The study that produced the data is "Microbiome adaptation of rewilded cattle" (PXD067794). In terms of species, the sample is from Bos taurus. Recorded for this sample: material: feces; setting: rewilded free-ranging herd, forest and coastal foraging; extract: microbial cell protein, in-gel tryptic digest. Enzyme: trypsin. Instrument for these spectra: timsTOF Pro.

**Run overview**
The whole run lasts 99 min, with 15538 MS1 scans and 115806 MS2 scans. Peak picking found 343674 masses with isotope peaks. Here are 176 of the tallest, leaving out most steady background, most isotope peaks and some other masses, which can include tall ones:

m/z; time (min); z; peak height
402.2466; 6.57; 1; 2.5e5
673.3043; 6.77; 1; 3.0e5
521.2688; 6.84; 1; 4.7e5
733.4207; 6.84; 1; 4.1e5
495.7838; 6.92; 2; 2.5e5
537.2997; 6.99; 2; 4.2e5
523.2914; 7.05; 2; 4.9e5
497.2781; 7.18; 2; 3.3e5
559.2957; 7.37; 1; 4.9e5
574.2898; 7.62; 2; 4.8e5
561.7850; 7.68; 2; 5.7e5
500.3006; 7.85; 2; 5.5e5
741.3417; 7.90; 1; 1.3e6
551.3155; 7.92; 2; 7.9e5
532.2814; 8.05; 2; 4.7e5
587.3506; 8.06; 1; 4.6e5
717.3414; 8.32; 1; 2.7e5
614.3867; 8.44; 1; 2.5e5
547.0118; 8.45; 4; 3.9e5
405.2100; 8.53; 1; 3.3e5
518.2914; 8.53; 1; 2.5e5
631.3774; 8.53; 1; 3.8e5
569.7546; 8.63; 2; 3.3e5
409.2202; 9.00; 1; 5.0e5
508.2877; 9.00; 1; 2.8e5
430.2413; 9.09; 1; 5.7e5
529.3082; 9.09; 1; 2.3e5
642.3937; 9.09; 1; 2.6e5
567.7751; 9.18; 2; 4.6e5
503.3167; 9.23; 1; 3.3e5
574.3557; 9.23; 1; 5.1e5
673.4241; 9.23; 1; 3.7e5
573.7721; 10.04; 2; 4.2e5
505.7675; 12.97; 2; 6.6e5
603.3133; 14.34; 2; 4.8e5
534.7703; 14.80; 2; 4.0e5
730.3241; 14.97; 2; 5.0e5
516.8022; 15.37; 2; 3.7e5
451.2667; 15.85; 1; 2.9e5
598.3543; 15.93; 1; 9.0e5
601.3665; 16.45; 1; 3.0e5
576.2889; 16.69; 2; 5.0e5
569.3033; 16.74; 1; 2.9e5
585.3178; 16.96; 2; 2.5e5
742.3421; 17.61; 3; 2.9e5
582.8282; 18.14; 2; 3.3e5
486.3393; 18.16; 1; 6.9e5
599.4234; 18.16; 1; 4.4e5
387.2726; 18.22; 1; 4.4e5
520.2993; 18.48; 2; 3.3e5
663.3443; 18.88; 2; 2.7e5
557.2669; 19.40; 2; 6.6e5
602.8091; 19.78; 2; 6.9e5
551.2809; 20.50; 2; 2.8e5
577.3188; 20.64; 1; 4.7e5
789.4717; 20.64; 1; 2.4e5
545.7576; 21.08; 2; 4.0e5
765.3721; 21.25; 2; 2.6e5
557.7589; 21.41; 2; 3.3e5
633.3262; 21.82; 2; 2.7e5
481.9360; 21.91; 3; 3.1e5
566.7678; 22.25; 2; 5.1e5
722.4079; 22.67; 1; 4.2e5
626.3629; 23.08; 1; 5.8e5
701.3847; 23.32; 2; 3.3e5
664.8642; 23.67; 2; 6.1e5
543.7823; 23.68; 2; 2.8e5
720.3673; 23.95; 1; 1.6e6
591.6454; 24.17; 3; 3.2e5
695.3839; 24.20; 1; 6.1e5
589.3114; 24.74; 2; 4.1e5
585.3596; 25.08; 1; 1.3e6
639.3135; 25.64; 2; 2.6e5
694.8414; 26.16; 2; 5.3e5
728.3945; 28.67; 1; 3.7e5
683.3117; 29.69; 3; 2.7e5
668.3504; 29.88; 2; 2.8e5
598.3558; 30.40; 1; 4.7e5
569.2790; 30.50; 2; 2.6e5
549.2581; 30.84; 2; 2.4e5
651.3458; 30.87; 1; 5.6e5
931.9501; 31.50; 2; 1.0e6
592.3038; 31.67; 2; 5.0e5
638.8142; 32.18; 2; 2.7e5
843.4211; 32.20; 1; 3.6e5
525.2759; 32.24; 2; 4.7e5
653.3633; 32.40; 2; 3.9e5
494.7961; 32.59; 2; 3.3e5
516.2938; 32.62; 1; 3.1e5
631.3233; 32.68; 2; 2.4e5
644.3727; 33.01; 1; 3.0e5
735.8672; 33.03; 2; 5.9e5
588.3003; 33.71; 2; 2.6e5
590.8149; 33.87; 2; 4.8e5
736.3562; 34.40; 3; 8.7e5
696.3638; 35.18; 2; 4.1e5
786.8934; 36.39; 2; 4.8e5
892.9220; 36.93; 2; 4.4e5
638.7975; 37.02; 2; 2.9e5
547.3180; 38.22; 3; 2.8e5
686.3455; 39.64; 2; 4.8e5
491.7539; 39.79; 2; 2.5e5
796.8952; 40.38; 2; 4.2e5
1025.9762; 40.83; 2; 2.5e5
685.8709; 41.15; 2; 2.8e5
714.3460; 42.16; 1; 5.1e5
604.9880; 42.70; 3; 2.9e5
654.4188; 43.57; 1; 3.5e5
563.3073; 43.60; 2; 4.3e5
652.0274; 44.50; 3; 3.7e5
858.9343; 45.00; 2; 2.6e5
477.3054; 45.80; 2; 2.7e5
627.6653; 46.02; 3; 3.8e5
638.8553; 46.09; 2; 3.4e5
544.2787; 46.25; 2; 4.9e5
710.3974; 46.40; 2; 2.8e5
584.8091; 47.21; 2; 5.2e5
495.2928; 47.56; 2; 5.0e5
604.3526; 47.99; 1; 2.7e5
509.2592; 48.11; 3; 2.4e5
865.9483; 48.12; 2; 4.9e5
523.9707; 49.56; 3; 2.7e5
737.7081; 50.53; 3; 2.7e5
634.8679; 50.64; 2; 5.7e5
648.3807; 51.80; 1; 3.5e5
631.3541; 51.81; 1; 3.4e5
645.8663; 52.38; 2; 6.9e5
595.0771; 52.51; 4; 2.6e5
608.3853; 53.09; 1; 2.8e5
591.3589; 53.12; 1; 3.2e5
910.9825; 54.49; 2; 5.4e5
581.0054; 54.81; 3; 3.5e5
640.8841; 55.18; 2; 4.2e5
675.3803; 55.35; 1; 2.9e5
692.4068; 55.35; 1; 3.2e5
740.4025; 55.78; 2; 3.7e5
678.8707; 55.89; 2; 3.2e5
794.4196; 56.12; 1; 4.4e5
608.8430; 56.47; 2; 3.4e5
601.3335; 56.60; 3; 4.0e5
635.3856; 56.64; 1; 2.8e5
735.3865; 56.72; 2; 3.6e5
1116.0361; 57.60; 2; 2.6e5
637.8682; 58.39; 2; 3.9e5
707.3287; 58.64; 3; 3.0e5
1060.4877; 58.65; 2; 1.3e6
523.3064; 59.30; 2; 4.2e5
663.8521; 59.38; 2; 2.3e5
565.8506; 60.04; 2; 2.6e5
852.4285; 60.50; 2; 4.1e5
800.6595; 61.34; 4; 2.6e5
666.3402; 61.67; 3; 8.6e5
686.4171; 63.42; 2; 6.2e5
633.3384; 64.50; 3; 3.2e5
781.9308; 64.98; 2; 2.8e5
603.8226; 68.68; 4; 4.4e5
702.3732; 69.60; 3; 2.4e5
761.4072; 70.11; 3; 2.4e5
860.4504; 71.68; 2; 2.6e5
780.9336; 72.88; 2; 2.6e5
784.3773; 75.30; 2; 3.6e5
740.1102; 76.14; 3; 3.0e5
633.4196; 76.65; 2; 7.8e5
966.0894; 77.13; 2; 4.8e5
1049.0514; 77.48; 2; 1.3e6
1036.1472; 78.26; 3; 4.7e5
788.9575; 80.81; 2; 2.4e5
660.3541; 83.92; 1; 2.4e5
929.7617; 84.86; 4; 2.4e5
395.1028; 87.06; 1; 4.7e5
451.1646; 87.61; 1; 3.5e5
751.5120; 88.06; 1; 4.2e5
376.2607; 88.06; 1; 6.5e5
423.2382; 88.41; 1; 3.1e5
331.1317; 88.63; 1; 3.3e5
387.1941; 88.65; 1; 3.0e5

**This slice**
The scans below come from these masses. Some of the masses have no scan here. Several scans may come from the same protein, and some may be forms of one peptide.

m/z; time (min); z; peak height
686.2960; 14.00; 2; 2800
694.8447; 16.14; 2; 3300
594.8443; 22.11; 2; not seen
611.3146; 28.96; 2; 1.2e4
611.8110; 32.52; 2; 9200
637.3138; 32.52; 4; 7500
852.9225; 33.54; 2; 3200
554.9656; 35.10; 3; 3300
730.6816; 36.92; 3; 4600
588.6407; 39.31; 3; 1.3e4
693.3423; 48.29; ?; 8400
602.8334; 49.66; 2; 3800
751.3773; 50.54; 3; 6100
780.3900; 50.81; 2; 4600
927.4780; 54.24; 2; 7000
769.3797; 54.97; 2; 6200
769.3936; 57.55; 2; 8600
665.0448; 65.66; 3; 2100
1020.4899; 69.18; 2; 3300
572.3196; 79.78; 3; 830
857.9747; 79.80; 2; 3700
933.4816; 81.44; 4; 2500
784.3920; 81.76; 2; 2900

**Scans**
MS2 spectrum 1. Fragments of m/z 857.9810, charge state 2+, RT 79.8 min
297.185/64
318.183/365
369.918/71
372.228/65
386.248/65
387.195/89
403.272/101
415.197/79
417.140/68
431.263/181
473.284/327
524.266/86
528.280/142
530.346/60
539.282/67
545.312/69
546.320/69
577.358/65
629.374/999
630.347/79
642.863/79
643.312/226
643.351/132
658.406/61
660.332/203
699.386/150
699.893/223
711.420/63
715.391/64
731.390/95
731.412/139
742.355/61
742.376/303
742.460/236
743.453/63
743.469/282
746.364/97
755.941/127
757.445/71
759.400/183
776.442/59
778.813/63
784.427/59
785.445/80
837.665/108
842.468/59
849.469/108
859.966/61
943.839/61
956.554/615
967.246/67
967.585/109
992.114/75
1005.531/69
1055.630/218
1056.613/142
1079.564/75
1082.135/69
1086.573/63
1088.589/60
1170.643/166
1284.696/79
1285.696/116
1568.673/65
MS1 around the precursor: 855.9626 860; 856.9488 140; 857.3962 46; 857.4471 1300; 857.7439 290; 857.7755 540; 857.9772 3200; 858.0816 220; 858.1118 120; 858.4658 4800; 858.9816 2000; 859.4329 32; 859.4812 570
Peptide: FGLLNDVVDIGVNLAR
Confidence: near certain
Peaks accounted for: y6 = 629.374 | y9 = 956.554 | b3 = 318.183 | y4 = 473.284 | b7-17 = 742.376 | y7 = 742.460 | b6-17 = 643.312 | y13^2 M+1 = 699.893 | y10 = 1055.630 | b6 = 660.332 | b7 = 759.400 | b4 = 431.263 | y11 = 1170.643 | y13^2 = 699.386 | b5-17 = 528.280 | a7 = 731.412 | y14^2 = 755.941 | y12 M+1 = 1285.696 | p-17^2 = 849.469 | a4 = 403.272 | y12 = 1284.696 | b5 = 545.312 | b10 = 1086.573

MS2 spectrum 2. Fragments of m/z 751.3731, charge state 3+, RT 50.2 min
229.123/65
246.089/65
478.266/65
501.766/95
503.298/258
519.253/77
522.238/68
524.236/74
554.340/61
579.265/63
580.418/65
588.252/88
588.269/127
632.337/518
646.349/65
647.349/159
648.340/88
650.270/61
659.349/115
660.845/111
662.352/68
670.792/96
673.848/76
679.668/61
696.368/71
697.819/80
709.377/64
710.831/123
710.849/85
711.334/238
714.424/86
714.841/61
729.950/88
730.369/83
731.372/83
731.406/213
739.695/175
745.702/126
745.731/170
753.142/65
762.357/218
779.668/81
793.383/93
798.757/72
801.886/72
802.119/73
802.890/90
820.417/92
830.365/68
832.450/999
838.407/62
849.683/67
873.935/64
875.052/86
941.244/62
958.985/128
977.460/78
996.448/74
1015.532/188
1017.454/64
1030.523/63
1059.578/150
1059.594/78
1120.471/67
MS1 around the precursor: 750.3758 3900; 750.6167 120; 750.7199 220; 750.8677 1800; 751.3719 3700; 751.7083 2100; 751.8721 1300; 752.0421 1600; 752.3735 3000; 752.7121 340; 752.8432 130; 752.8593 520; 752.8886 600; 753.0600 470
Peptide: SPVTYVDQSSENITVETLNR
Confidence: very likely
Peaks accounted for: y7 = 832.450 | y5 = 632.337 | y4 = 503.298 | b7 = 762.357 | y6 = 731.406 | b6 = 647.349 | y9 = 1059.578 | p-17^3 = 745.702 | b9 = 977.460

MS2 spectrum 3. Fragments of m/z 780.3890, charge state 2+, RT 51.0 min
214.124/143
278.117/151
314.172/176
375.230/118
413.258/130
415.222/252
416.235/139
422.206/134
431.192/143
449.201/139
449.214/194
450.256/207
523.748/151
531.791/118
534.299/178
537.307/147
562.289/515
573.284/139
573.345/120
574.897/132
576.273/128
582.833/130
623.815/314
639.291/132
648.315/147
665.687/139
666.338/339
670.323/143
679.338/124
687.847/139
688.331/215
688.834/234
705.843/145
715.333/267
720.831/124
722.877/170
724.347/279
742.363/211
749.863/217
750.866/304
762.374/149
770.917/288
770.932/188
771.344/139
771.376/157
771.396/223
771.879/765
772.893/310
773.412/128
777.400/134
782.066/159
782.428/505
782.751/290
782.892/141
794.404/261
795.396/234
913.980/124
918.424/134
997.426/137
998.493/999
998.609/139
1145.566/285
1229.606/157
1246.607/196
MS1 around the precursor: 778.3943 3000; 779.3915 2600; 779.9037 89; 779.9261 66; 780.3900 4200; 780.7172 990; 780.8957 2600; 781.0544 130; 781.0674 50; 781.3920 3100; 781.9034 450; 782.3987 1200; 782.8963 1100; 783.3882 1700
Peptide: IAETFGFQENYIK
Confidence: near certain
Peaks accounted for: y8 = 998.493 | p-17^2 = 771.879 | b5 = 562.289 | y5 = 666.338 | y10^2 = 623.815 | y9 = 1145.566 | y12-17^2 = 715.333 | y6 = 794.404 | b4 = 415.222 | y11^2 M+1 = 688.834 | y11^2 = 688.331 | y10 = 1246.607 | b3 = 314.172 | p-18^2 = 771.376 | y10-17 = 1229.606 | y4 = 537.307 | internal AETF = 449.201 | y9^2 = 573.284 | y11-18^2 = 679.338

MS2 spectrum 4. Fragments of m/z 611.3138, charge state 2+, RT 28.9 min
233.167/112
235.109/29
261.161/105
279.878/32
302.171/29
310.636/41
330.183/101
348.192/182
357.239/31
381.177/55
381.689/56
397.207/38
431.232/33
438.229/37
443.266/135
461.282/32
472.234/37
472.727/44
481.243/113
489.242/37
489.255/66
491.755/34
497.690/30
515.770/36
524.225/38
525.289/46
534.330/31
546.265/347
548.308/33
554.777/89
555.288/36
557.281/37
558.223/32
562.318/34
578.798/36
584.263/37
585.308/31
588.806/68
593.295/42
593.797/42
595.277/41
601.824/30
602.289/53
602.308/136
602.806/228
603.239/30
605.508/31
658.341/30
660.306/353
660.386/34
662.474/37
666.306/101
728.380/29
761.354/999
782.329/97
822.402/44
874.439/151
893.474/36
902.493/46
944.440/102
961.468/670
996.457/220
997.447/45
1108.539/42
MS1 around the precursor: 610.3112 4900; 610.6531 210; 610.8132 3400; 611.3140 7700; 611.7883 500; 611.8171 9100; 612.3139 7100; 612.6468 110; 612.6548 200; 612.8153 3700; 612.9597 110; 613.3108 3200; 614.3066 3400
Peptide: IFSITNGGQER
Confidence: near certain
Peaks accounted for: y7 = 761.354 | y9 = 961.468 | y6 = 660.306 | y5 = 546.265 | p-17^2 = 602.806 | b3 = 348.192 | y8 = 874.439 | p-18^2 = 602.308 | b4-18 = 443.266 | y9^2 = 481.243 | a2 = 233.167 | b2 = 261.161 | y9-17 = 944.440 | b3-18 = 330.183 | y10^2 = 554.777 | y7^2 = 381.177 | y9-17^2 = 472.727 | y10 = 1108.539 | y9-18^2 = 472.234 | y4 = 489.242 | b5 = 562.318 | b4 = 461.282 | a5 = 534.330 | internal FS = 235.109 | internal SIT = 302.171

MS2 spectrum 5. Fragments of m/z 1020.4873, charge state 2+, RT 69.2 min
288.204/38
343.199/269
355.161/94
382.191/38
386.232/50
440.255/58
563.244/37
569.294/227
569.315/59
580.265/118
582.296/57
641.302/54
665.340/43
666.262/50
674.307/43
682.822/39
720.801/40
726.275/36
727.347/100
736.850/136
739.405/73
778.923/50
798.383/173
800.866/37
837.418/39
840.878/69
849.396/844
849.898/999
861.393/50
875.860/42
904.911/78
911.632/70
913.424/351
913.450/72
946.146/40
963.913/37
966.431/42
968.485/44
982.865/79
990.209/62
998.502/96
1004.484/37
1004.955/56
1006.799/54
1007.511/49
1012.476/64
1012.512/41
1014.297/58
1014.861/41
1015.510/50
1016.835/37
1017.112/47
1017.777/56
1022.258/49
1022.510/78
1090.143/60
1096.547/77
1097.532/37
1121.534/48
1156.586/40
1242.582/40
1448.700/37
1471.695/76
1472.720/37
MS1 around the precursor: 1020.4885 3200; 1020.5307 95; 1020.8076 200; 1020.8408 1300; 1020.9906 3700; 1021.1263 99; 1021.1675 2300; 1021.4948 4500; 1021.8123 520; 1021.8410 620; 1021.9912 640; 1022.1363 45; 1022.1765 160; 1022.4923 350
Peptide: TLQPEPDYGAAVAFFEER
Confidence: near certain
Peaks accounted for: y15^2 M+1 = 849.898 | y15^2 = 849.396 | y16^2 = 913.424 | b3 = 343.199 | b5 = 569.294 | y6 = 798.383 | y4 = 580.265 | y5 = 727.347 | internal QPE = 355.161 | y16-17^2 = 904.911 | y9-17 = 1022.510 | y10 = 1096.547 | y13 = 1471.695 | y15-17^2 = 840.878 | b4 = 440.255 | y8 = 968.485 | b12 = 1242.582 | y4-17 = 563.244 | y14^2 = 800.866

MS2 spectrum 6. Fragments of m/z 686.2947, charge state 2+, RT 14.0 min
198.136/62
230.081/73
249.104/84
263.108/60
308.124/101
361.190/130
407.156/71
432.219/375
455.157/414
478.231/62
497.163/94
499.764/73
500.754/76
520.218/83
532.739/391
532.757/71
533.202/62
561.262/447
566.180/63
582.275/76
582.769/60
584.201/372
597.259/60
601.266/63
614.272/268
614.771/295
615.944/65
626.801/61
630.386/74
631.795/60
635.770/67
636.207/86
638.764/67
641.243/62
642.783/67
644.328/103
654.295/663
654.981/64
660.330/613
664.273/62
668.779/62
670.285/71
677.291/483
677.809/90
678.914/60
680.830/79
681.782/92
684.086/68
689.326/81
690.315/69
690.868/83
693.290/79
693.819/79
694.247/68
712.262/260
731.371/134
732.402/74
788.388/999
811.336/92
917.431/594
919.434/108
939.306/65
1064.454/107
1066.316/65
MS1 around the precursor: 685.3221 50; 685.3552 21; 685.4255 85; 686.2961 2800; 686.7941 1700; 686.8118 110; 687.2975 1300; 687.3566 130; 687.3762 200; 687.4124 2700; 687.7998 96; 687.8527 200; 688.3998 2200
Peptide: SGYM[Oxidation]EGAVEAGER
Confidence: near certain
Peaks accounted for: y8 = 788.388 | p-64^2 = 654.295 | y6 = 660.330 | y9 = 917.431 | p-18^2 = 677.291 | y5 = 561.262 | b4 = 455.157 | y10^2 = 532.739 | y4 = 432.219 | b5 = 584.201 | y11^2 M+1 = 614.771 | y11^2 = 614.272 | b7 = 712.262 | y7 = 731.371 | y10 = 1064.454 | b3 = 308.124 | b8 = 811.336 | b7-18 = 694.247 | y12^2 = 642.783

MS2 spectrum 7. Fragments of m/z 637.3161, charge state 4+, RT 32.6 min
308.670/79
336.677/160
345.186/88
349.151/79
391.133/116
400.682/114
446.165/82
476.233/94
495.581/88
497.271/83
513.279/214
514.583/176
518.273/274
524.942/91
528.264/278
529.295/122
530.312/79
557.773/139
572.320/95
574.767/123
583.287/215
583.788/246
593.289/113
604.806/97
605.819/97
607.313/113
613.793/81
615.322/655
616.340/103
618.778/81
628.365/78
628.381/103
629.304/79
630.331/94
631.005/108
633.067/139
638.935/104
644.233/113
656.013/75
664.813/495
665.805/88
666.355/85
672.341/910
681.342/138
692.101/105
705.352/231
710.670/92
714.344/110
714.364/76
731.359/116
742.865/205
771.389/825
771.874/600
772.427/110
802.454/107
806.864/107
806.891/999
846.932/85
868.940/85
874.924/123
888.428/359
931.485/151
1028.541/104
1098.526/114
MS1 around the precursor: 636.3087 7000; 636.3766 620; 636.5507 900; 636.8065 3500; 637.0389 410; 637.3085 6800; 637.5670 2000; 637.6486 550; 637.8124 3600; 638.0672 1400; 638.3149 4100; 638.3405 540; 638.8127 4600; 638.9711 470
Peptide: TVRNEHVDYVDVGGAYVGPTQNR
Confidence: near certain
Peaks accounted for: b15^2 = 806.891 | y6 = 672.341 | y5 = 615.322 | b11^2 = 664.813 | b16^2 = 888.428 | y4 = 518.273 | b12-18^2 = 705.352 | b5-17 = 583.287 | b13^2 = 742.865 | b14^3 = 514.583 | y6^2 = 336.677 | b9^2 = 557.773 | p-17^4 = 633.067 | b10^2 = 607.313 | b12^2 = 714.344 | b8^2 = 476.233 | b20^3 = 710.670 | b13^3 = 495.581 | internal GGAY = 349.151

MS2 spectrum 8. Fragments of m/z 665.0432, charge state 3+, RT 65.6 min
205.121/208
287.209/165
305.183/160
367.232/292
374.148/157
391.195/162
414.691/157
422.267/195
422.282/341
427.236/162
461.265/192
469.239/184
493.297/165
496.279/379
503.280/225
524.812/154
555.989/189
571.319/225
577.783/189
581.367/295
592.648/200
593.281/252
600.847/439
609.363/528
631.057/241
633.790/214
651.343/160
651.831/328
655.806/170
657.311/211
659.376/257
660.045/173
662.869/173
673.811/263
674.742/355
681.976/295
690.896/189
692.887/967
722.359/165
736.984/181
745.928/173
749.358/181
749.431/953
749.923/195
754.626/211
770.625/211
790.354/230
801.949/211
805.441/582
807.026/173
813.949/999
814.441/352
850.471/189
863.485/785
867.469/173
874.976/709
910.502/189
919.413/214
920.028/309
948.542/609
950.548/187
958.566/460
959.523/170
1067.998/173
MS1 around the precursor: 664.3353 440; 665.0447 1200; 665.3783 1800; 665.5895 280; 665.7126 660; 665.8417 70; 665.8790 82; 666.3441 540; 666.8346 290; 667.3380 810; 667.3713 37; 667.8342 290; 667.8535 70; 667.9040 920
Peptide: PGIVELPSLEDLKVQEVK
Confidence: near certain
Peaks accounted for: y14^2 = 813.949 | y12^2 = 692.887 | y13^2 = 749.431 | y15^2 = 863.485 | y17^2 = 948.542 | y14-17^2 = 805.441 | b6 = 609.363 | y8 = 958.566 | y10^2 = 600.847 | b5 = 496.279 | y16^2 = 920.028 | a6 = 581.367 | b4 = 367.232 | p-17^3 = 659.376 | y4 = 503.280 | y7^2 = 422.267 | b14^2 = 745.928

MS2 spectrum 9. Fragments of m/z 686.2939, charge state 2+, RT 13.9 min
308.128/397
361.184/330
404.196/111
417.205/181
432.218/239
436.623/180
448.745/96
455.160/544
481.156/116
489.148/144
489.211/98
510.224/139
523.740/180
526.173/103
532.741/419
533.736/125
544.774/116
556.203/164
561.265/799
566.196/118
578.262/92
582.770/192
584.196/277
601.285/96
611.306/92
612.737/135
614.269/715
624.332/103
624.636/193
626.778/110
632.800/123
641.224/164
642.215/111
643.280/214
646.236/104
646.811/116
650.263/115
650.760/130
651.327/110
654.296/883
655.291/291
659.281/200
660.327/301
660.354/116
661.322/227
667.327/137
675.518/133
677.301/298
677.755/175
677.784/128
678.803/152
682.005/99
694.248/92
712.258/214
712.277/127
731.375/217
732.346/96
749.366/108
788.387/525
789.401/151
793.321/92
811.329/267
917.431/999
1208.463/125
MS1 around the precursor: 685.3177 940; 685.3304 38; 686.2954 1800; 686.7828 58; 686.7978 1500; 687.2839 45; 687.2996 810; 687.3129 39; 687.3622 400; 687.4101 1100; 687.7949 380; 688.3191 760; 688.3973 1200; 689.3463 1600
The same precursor as scan 6 and at about the same time. Recurring here: that scan's y4, y5, y6, y7, y8, y9, y10^2 and y11^2.
Peptide: SGYM[Oxidation]EGAVEAGER
Confidence: near certain
Peaks accounted for: y9 = 917.431 | p-64^2 = 654.296 | y5 = 561.265 | y11^2 = 614.269 | b4 = 455.160 | y8 = 788.387 | y10^2 = 532.741 | b3 = 308.128 | y3 = 361.184 | y6 = 660.327 | p-18^2 = 677.301 | b5 = 584.196 | b8 = 811.329 | y4 = 432.218 | y7 = 731.375 | b7 = 712.258 | y10-18^2 = 523.740 | a5 = 556.203 | b6 = 641.224 | p-17^2 = 677.784 | b5-18 = 566.196 | b7-18 = 694.248 | b8-18 = 793.321

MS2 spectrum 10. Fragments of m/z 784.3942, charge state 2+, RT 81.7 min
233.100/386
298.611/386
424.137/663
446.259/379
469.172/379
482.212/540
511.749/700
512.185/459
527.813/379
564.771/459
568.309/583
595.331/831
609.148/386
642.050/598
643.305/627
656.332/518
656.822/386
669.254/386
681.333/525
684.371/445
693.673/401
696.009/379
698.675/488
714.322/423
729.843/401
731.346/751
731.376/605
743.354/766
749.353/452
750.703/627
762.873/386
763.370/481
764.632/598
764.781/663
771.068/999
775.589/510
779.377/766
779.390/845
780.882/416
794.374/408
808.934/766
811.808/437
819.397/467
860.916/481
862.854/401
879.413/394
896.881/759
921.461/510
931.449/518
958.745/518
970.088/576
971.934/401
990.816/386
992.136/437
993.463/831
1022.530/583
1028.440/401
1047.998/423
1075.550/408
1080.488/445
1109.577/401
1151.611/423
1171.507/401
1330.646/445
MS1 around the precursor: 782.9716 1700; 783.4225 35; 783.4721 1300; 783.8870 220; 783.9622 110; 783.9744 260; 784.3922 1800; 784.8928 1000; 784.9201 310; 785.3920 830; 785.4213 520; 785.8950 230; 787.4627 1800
Peptide: none found

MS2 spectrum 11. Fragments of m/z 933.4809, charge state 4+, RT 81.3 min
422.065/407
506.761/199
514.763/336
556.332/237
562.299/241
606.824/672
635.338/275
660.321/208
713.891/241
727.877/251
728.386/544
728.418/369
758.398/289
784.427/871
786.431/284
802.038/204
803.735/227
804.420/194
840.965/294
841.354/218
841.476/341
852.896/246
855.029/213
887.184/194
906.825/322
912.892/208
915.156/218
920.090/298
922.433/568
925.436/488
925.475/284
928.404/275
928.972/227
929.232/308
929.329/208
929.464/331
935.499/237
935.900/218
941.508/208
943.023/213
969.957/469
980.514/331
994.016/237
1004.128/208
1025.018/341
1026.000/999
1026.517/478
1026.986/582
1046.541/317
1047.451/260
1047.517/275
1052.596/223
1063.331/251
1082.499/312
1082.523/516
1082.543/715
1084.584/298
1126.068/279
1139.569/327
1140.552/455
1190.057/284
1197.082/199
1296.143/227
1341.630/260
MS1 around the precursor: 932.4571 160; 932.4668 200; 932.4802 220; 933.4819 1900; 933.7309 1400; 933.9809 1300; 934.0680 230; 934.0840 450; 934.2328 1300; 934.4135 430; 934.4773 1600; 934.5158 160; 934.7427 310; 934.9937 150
Peptide: RPPTFGDASVIALELLNSGYEFDEGSIIFNRFR
Confidence: very likely
Peaks accounted for: y17^2 = 1026.000 | b15^2 = 784.427 | b12^2 = 606.824 | y18^2 = 1082.523 | y15^2 = 925.436 | b10^2 = 514.763 | b9 = 929.464 | p-17^4 = 929.232 | b16^2 = 840.965 | b14^2 = 727.877 | b11-18^2 = 562.299 | p-18^4 = 928.972 | y8 = 1052.596 | b18^2 = 941.508

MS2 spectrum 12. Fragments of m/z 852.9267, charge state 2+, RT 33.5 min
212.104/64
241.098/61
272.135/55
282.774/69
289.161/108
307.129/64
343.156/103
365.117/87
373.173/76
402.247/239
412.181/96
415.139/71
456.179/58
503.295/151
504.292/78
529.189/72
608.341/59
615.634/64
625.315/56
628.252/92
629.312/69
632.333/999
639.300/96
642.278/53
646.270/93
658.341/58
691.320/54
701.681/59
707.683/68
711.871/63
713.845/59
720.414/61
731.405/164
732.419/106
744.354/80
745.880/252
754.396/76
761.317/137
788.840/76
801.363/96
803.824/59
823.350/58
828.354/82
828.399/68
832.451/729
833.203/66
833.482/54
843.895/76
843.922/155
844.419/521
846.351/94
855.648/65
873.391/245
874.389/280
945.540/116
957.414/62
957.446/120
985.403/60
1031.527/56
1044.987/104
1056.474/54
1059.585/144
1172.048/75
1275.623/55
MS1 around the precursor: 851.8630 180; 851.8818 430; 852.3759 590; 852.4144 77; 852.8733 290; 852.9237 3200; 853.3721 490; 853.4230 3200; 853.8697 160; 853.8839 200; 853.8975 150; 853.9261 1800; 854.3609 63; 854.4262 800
Compared with scan 2, the neutral mass is about 547.26 Da lighter. Shared peaks include scan 2's y4, y5, y6, y7 and y9.
Peptide: VDQSSENITVETLNR
Confidence: near certain
Peaks accounted for: y5 = 632.333 | y7 = 832.451 | p-17^2 = 844.419 | y13^2 = 745.880 | b8 = 873.391 | y3 = 402.247 | y6 = 731.405 | p-18^2 = 843.922 | y4 = 503.295 | y9 = 1059.585 | y8 = 945.540 | y2 = 289.161 | b3 = 343.156 | b4-18 = 412.181 | b6 = 646.270 | b6-18 = 628.252 | b9-17 = 957.414 | y2-17 = 272.135 | b10-17 = 1056.474

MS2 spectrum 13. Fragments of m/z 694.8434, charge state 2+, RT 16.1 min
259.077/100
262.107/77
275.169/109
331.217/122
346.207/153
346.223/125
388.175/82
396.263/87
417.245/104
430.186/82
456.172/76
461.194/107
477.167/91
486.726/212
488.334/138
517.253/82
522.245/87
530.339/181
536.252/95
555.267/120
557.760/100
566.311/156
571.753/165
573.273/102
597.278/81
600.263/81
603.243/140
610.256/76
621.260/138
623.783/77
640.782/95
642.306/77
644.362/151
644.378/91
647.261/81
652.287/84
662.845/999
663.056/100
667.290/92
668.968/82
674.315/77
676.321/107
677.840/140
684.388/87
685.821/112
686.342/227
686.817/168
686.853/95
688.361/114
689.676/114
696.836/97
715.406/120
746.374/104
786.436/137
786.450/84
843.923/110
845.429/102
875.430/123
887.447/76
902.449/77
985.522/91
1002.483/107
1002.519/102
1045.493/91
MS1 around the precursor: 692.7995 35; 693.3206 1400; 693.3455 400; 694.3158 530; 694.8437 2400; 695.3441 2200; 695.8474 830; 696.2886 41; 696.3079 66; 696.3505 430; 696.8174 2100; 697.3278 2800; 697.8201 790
Peptide: [Gln->pyro-Glu]-QM[Oxidation]KSEAANLAAAGK
Confidence: near certain
Peaks accounted for: p-64^2 = 662.845 | p-17^2 = 686.342 | b9^2 = 486.726 | y6 = 530.339 | y4 = 346.207 | b5 = 603.243 | y8 = 715.406 | y3 = 275.169 | y5 = 417.245 | y11 = 1002.519 | b2 = 259.077 | b11^2 = 557.760 | y7 = 644.378 | b10^2 = 522.245 | y9 = 786.450 | b8^2 = 430.186

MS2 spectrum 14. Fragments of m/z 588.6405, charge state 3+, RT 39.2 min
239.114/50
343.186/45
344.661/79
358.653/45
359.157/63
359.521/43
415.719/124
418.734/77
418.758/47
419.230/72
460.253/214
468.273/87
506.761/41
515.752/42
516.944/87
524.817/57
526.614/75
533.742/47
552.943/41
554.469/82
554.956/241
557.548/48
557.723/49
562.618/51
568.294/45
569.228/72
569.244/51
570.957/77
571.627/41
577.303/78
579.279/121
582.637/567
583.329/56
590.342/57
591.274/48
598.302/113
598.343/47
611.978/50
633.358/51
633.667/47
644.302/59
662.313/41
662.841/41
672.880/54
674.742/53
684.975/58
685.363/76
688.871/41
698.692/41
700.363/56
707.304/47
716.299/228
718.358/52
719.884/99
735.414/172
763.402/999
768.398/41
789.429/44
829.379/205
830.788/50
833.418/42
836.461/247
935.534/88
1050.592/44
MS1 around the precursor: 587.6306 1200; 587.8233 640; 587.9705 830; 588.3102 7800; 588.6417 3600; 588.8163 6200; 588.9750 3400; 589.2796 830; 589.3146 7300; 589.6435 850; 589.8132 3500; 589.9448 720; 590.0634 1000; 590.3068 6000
Peptide: THSDQFLVTFKEVGR
Confidence: near certain
Peaks accounted for: y13^2 = 763.402 | p-18^3 = 582.637 | y7 = 836.461 | y14^3 = 554.956 | b6 = 716.299 | y4 = 460.253 | b7 = 829.379 | y6 = 735.414 | y12^2 = 719.884 | y8 = 935.534 | y8^2 = 468.273 | y7^2 = 418.734 | b5 = 569.228 | y9^2 = 524.817 | b2 = 239.114 | y10^2 = 598.343 | b6^2 = 358.653

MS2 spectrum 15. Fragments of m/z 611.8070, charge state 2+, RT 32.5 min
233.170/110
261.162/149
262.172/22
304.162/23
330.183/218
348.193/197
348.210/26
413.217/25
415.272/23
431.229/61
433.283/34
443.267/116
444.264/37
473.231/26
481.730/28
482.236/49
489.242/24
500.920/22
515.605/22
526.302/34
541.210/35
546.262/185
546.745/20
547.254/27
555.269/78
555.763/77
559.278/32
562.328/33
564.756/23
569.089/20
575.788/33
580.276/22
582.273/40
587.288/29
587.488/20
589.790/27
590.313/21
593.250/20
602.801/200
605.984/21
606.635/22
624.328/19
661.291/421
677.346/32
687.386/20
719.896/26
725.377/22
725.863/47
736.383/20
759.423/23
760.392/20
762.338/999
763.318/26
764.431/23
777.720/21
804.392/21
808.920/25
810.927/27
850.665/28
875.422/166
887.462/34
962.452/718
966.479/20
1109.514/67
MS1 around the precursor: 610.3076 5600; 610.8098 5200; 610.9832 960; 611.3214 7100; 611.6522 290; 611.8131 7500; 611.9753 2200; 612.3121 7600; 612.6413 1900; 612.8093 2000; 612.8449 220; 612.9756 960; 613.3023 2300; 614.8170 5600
Relative to scan 4, the neutral mass is about 0.99 Da heavier. Shared peaks include scan 4's b2, b3, b5, y4 and y5. Shifted by that mass, divided by the ion's charge: that scan's y6 to 661.291, y7 to 762.338, y8 to 875.422, y9 to 962.452, y9^2 to 481.730.
Peptide: IFSITN[Deamidated]GGQER
Confidence: near certain
Peaks accounted for: y7 = 762.338 | y9 = 962.452 | y6 = 661.291 | b3-18 = 330.183 | p-18^2 = 602.801 | b3 = 348.193 | y5 = 546.262 | y8 = 875.422 | b2 = 261.162 | b4-18 = 443.267 | y10^2 = 555.269 | y10 = 1109.514 | b5 = 562.328 | b6 = 677.346 | y9^2 = 481.730 | y4 = 489.242 | y2 = 304.162 | y10-17^2 = 546.745

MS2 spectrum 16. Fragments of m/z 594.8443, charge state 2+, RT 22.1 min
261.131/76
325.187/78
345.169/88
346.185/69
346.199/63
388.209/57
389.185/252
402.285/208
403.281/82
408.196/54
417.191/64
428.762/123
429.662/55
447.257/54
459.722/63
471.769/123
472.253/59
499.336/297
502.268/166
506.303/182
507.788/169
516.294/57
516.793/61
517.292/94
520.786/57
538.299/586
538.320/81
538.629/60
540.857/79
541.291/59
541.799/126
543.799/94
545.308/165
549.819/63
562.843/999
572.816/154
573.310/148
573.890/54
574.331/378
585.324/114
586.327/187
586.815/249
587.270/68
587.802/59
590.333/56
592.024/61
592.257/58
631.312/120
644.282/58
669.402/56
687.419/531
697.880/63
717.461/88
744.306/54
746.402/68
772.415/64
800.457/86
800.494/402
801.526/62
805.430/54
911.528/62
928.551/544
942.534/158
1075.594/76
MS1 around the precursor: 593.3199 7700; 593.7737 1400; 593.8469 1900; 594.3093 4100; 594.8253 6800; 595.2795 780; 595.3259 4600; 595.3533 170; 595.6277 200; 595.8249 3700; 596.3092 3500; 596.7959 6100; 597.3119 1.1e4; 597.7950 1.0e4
Peptide: IM[Oxidation]QLLGDRVK
Confidence: near certain
Peaks accounted for: p-64^2 = 562.843 | y9^2 = 538.299 | y8 = 928.551 | y6 = 687.419 | y7 = 800.494 | y5 = 574.331 | b3 = 389.185 | y3 = 402.285 | p-17^2 = 586.327 | y9-64^2 = 506.303 | b4 = 502.268 | b3-64 = 325.187 | b2 = 261.131 | y9 = 1075.594 | y8-17 = 911.528 | b8^2 = 472.253 | y6-18 = 669.402

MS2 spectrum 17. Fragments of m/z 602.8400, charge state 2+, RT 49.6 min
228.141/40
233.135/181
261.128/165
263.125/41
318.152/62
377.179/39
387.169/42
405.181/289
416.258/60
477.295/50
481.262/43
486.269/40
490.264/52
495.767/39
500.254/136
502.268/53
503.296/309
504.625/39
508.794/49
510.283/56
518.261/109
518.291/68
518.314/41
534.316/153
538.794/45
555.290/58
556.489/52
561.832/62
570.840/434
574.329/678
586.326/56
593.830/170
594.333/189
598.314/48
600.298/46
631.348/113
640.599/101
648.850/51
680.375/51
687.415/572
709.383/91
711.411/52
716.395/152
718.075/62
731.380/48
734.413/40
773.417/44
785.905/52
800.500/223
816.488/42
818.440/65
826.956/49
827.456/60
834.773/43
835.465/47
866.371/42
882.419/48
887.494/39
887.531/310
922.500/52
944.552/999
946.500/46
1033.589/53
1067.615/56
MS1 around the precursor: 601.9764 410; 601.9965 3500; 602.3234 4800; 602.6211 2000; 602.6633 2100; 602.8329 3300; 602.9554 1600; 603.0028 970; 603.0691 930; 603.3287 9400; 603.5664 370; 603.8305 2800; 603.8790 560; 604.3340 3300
Peptide: IM[Dioxidation]QLLGDRVK
Confidence: long shot
Peaks accounted for: y5 = 574.329 | y6 = 687.415 | b3 = 405.181 | y7 = 800.500 | p-17^2 = 594.333 | p-18^2 = 593.830 | b4-18 = 500.254 | b5 = 631.348 | b4 = 518.261 | b3-18 = 387.169

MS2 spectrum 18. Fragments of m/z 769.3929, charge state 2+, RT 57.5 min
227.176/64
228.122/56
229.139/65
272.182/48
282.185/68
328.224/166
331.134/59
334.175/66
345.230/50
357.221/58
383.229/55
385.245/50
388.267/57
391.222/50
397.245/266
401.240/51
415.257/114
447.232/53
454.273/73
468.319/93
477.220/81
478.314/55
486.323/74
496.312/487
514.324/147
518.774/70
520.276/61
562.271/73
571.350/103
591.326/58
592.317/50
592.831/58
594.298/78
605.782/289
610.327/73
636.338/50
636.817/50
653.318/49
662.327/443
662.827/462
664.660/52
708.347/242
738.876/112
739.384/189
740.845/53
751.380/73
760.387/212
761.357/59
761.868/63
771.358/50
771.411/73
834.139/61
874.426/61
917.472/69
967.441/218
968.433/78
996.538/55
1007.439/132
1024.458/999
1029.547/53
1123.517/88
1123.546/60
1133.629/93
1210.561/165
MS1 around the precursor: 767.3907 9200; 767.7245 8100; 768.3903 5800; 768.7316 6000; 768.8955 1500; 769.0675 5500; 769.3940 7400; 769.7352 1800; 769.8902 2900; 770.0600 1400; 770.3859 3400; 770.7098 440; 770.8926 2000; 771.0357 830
Peptide: TLLSVGGW[Oxidation]NFGSQR
Confidence: likely
Peaks accounted for: y9 = 1024.458 | b5-18 = 496.312 | y12^2 M+1 = 662.827 | y12^2 = 662.327 | y11^2 = 605.782 | b4-18 = 397.245 | y6 = 708.347 | y8 = 967.441 | p-18^2 = 760.387 | b3 = 328.224 | y11 = 1210.561 | b5 = 514.324 | y9-17 = 1007.439 | b4 = 415.257 | b6 = 571.350 | y10 = 1123.517 | y5 = 594.298 | y10^2 = 562.271 | internal LL = 227.176 | y4 = 447.232 | y12-18^2 = 653.318

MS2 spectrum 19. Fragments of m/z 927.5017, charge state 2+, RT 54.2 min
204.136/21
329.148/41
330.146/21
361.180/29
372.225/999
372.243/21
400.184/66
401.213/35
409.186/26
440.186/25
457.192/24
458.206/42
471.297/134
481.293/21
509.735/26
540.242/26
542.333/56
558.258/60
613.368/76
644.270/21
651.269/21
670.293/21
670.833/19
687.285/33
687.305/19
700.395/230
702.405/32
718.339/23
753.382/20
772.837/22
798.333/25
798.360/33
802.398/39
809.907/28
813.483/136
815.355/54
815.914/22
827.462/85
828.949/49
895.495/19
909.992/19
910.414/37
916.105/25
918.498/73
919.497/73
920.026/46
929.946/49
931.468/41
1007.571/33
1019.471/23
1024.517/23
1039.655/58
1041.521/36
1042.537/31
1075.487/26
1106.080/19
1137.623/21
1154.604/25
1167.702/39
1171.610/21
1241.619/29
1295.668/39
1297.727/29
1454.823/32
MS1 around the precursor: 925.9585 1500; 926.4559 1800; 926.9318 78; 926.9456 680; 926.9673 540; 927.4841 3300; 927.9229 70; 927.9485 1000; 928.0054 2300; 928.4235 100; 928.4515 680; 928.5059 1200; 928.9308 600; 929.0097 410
Peptide: EAQAGTEQLLLSAAVPAGK
Confidence: near certain
Peaks accounted for: y4 = 372.225 | y8 = 700.395 | y9 = 813.483 | y5 = 471.297 | y17^2 = 827.462 | y7 = 613.368 | p-18^2 = 918.498 | b4 = 400.184 | b6 = 558.258 | y11 = 1039.655 | y6 = 542.333 | b8 = 815.355 | b3 = 329.148 | b13-17 = 1295.668 | y12 = 1167.702 | b9-18 = 910.414 | b10 = 1041.521 | b7 = 687.285 | y15 = 1454.823 | b12 = 1241.619 | b6-18 = 540.242 | b5-17 = 440.186 | b11 = 1154.604 | b8-17 = 798.333 | y2 = 204.136

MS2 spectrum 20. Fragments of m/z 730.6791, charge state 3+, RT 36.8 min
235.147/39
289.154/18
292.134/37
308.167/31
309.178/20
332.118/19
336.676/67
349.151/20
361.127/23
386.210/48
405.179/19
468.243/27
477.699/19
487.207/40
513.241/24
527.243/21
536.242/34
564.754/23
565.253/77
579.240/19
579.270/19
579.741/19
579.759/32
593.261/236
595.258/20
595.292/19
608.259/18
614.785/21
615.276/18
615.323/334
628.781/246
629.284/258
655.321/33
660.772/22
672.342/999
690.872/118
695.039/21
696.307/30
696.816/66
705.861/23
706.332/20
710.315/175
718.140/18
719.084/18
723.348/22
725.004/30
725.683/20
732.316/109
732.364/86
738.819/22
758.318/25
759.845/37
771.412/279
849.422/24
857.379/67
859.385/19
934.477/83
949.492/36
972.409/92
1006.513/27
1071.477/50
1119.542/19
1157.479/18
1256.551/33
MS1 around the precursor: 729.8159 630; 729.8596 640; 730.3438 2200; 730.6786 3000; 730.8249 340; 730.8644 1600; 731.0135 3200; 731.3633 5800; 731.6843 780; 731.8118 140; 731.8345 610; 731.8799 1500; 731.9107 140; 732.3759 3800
Relative to scan 7, this peptide measures about 356.22 Da lighter. The peaks in common include that scan's y5, y6 and y6^2. Moved by the same mass, divided by the ion's charge: scan 7's b12^2 to 536.242 (b9^2 here), b13^2 to 564.754 (b10^2 here), b15^2 to 628.781 (b12^2 here), b16^2 to 710.315 (b13^2 here).
Peptide: NEHVDYVDVGGAYVGPTQNR
Confidence: near certain
Peaks accounted for: y6 = 672.342 | y5 = 615.323 | y7 = 771.412 | b12^2 M+1 = 629.284 | b12^2 = 628.781 | b11^2 = 593.261 | b13^2 = 710.315 | b8 = 972.409 | y8 = 934.477 | b7 = 857.379 | y6^2 = 336.676 | b9 = 1071.477 | y7^2 = 386.210 | b14^2 = 759.845 | b9^2 = 536.242 | b12 = 1256.551 | y6-17 = 655.321 | y5^2 = 308.167 | p-17^3 = 725.004 | b6 = 758.318 | b10^2 = 564.754 | b9-18^2 = 527.243 | internal GGAY = 349.151 | y11 = 1119.542 | b8-18^2 = 477.699

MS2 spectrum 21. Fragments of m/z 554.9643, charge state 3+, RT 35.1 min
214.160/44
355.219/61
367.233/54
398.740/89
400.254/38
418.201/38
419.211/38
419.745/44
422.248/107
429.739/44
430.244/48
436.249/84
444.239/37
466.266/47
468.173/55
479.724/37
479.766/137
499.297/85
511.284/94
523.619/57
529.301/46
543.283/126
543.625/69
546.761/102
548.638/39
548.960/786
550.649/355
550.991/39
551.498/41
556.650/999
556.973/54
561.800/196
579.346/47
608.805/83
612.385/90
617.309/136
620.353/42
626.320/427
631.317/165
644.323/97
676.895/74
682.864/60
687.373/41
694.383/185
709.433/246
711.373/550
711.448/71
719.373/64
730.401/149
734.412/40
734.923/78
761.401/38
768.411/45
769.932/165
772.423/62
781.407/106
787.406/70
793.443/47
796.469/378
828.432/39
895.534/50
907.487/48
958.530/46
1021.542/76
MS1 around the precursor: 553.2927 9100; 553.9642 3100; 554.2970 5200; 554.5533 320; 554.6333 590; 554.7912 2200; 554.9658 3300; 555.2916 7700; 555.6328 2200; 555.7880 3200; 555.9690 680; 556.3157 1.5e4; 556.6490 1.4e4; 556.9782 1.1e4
Peptide: QLGLETYKVNVNER
Confidence: near certain
Peaks accounted for: p-18^3 = 548.960 | y12^2 = 711.373 | y10^2 = 626.320 | y9^2 = 561.800 | y5 = 631.317 | y10-18^2 = 617.309 | y8 = 1021.542 | b7-18 = 787.406 | y11^2 = 682.864 | y7^2 M+1 = 430.244 | y7^2 = 429.739 | y3 = 418.201

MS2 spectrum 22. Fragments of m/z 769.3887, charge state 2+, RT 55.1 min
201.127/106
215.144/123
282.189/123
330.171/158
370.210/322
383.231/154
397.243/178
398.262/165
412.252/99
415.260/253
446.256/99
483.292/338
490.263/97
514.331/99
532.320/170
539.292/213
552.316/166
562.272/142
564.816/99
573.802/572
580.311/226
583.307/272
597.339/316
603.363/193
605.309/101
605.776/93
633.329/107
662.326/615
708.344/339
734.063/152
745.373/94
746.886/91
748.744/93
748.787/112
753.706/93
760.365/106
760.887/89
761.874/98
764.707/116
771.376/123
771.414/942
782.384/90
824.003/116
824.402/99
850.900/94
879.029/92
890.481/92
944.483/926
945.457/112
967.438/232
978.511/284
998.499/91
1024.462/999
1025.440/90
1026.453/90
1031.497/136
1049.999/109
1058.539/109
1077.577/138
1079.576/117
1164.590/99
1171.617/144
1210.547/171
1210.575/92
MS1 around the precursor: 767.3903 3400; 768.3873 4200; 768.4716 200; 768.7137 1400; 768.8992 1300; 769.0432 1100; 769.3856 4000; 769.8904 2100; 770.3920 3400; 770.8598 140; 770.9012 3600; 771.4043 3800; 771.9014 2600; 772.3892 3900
Peptide: TLLSVGGW[Oxidation]NFGSQR
Confidence: likely
Peaks accounted for: y9 = 1024.462 | b9 = 944.483 | y12^2 = 662.326 | y6 = 708.344 | b4 = 415.260 | y8 = 967.438 | b4-18 = 397.243 | y11 = 1210.547 | y10^2 = 562.272 | b5 = 514.331 | y11^2 = 605.776 | p-17^2 = 760.887

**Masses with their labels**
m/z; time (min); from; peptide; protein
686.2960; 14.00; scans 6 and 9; SGYM[Oxidation]EGAVEAGER; MAOA (or a close relative)
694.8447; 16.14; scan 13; [Gln->pyro-Glu]-QM[Oxidation]KSEAANLAAAGK; ATP5F1C
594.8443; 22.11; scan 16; IM[Oxidation]QLLGDRVK; MAOA
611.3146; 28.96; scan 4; IFSITNGGQER; MAOA
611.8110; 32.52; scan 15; IFSITN[Deamidated]GGQER; MAOA
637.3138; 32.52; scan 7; TVRNEHVDYVDVGGAYVGPTQNR; MAOA
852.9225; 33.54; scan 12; VDQSSENITVETLNR; MAOA
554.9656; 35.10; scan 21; QLGLETYKVNVNER; MAOA
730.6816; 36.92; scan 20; NEHVDYVDVGGAYVGPTQNR; MAOA
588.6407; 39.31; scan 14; THSDQFLVTFKEVGR; ATP5F1C
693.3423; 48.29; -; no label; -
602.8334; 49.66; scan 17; IM[Dioxidation]QLLGDRVK (only a guess); MAOA, if the peptide is right
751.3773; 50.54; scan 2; SPVTYVDQSSENITVETLNR; MAOA
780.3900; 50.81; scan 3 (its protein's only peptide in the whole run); IAETFGFQENYIK; NUB1 (rests on one peptide)
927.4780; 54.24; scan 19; EAQAGTEQLLLSAAVPAGK; CHI3L1
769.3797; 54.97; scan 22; TLLSVGGW[Oxidation]NFGSQR (uncertain); CHI3L1, if the peptide is right
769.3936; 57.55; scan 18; TLLSVGGW[Oxidation]NFGSQR (uncertain); CHI3L1, if the peptide is right
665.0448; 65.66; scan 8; PGIVELPSLEDLKVQEVK; NDUFA8
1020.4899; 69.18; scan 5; TLQPEPDYGAAVAFFEER; ACY1
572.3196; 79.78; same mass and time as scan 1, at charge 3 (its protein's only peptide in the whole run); FGLLNDVVDIGVNLAR; BPIFA2B (rests on one peptide)
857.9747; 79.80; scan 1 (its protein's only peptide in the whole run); FGLLNDVVDIGVNLAR; BPIFA2B (rests on one peptide)
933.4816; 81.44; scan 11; RPPTFGDASVIALELLNSGYEFDEGSIIFNRFR; ATP5F1C
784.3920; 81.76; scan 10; no label; -

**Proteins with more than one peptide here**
- Scans 2, 4, 6, 7, 9, 12, 15, 16, 20 and 21: 8 peptides of Amine oxidase [flavin-containing] A (MAOA, P21398). These scans cover residues 54-76, 83-96, 207-217, 230-239, 242-261 and 442-454 of its 527 residues. 1 of the peptides could also come from a close relative. Scan 17 may belong here too.
- Scans 11, 13 and 14: 3 peptides of ATP synthase F(1) complex subunit gamma, mitochondrial (ATP5F1C, P05631). These scans cover residues 113-126 and 144-191 of its 298 residues.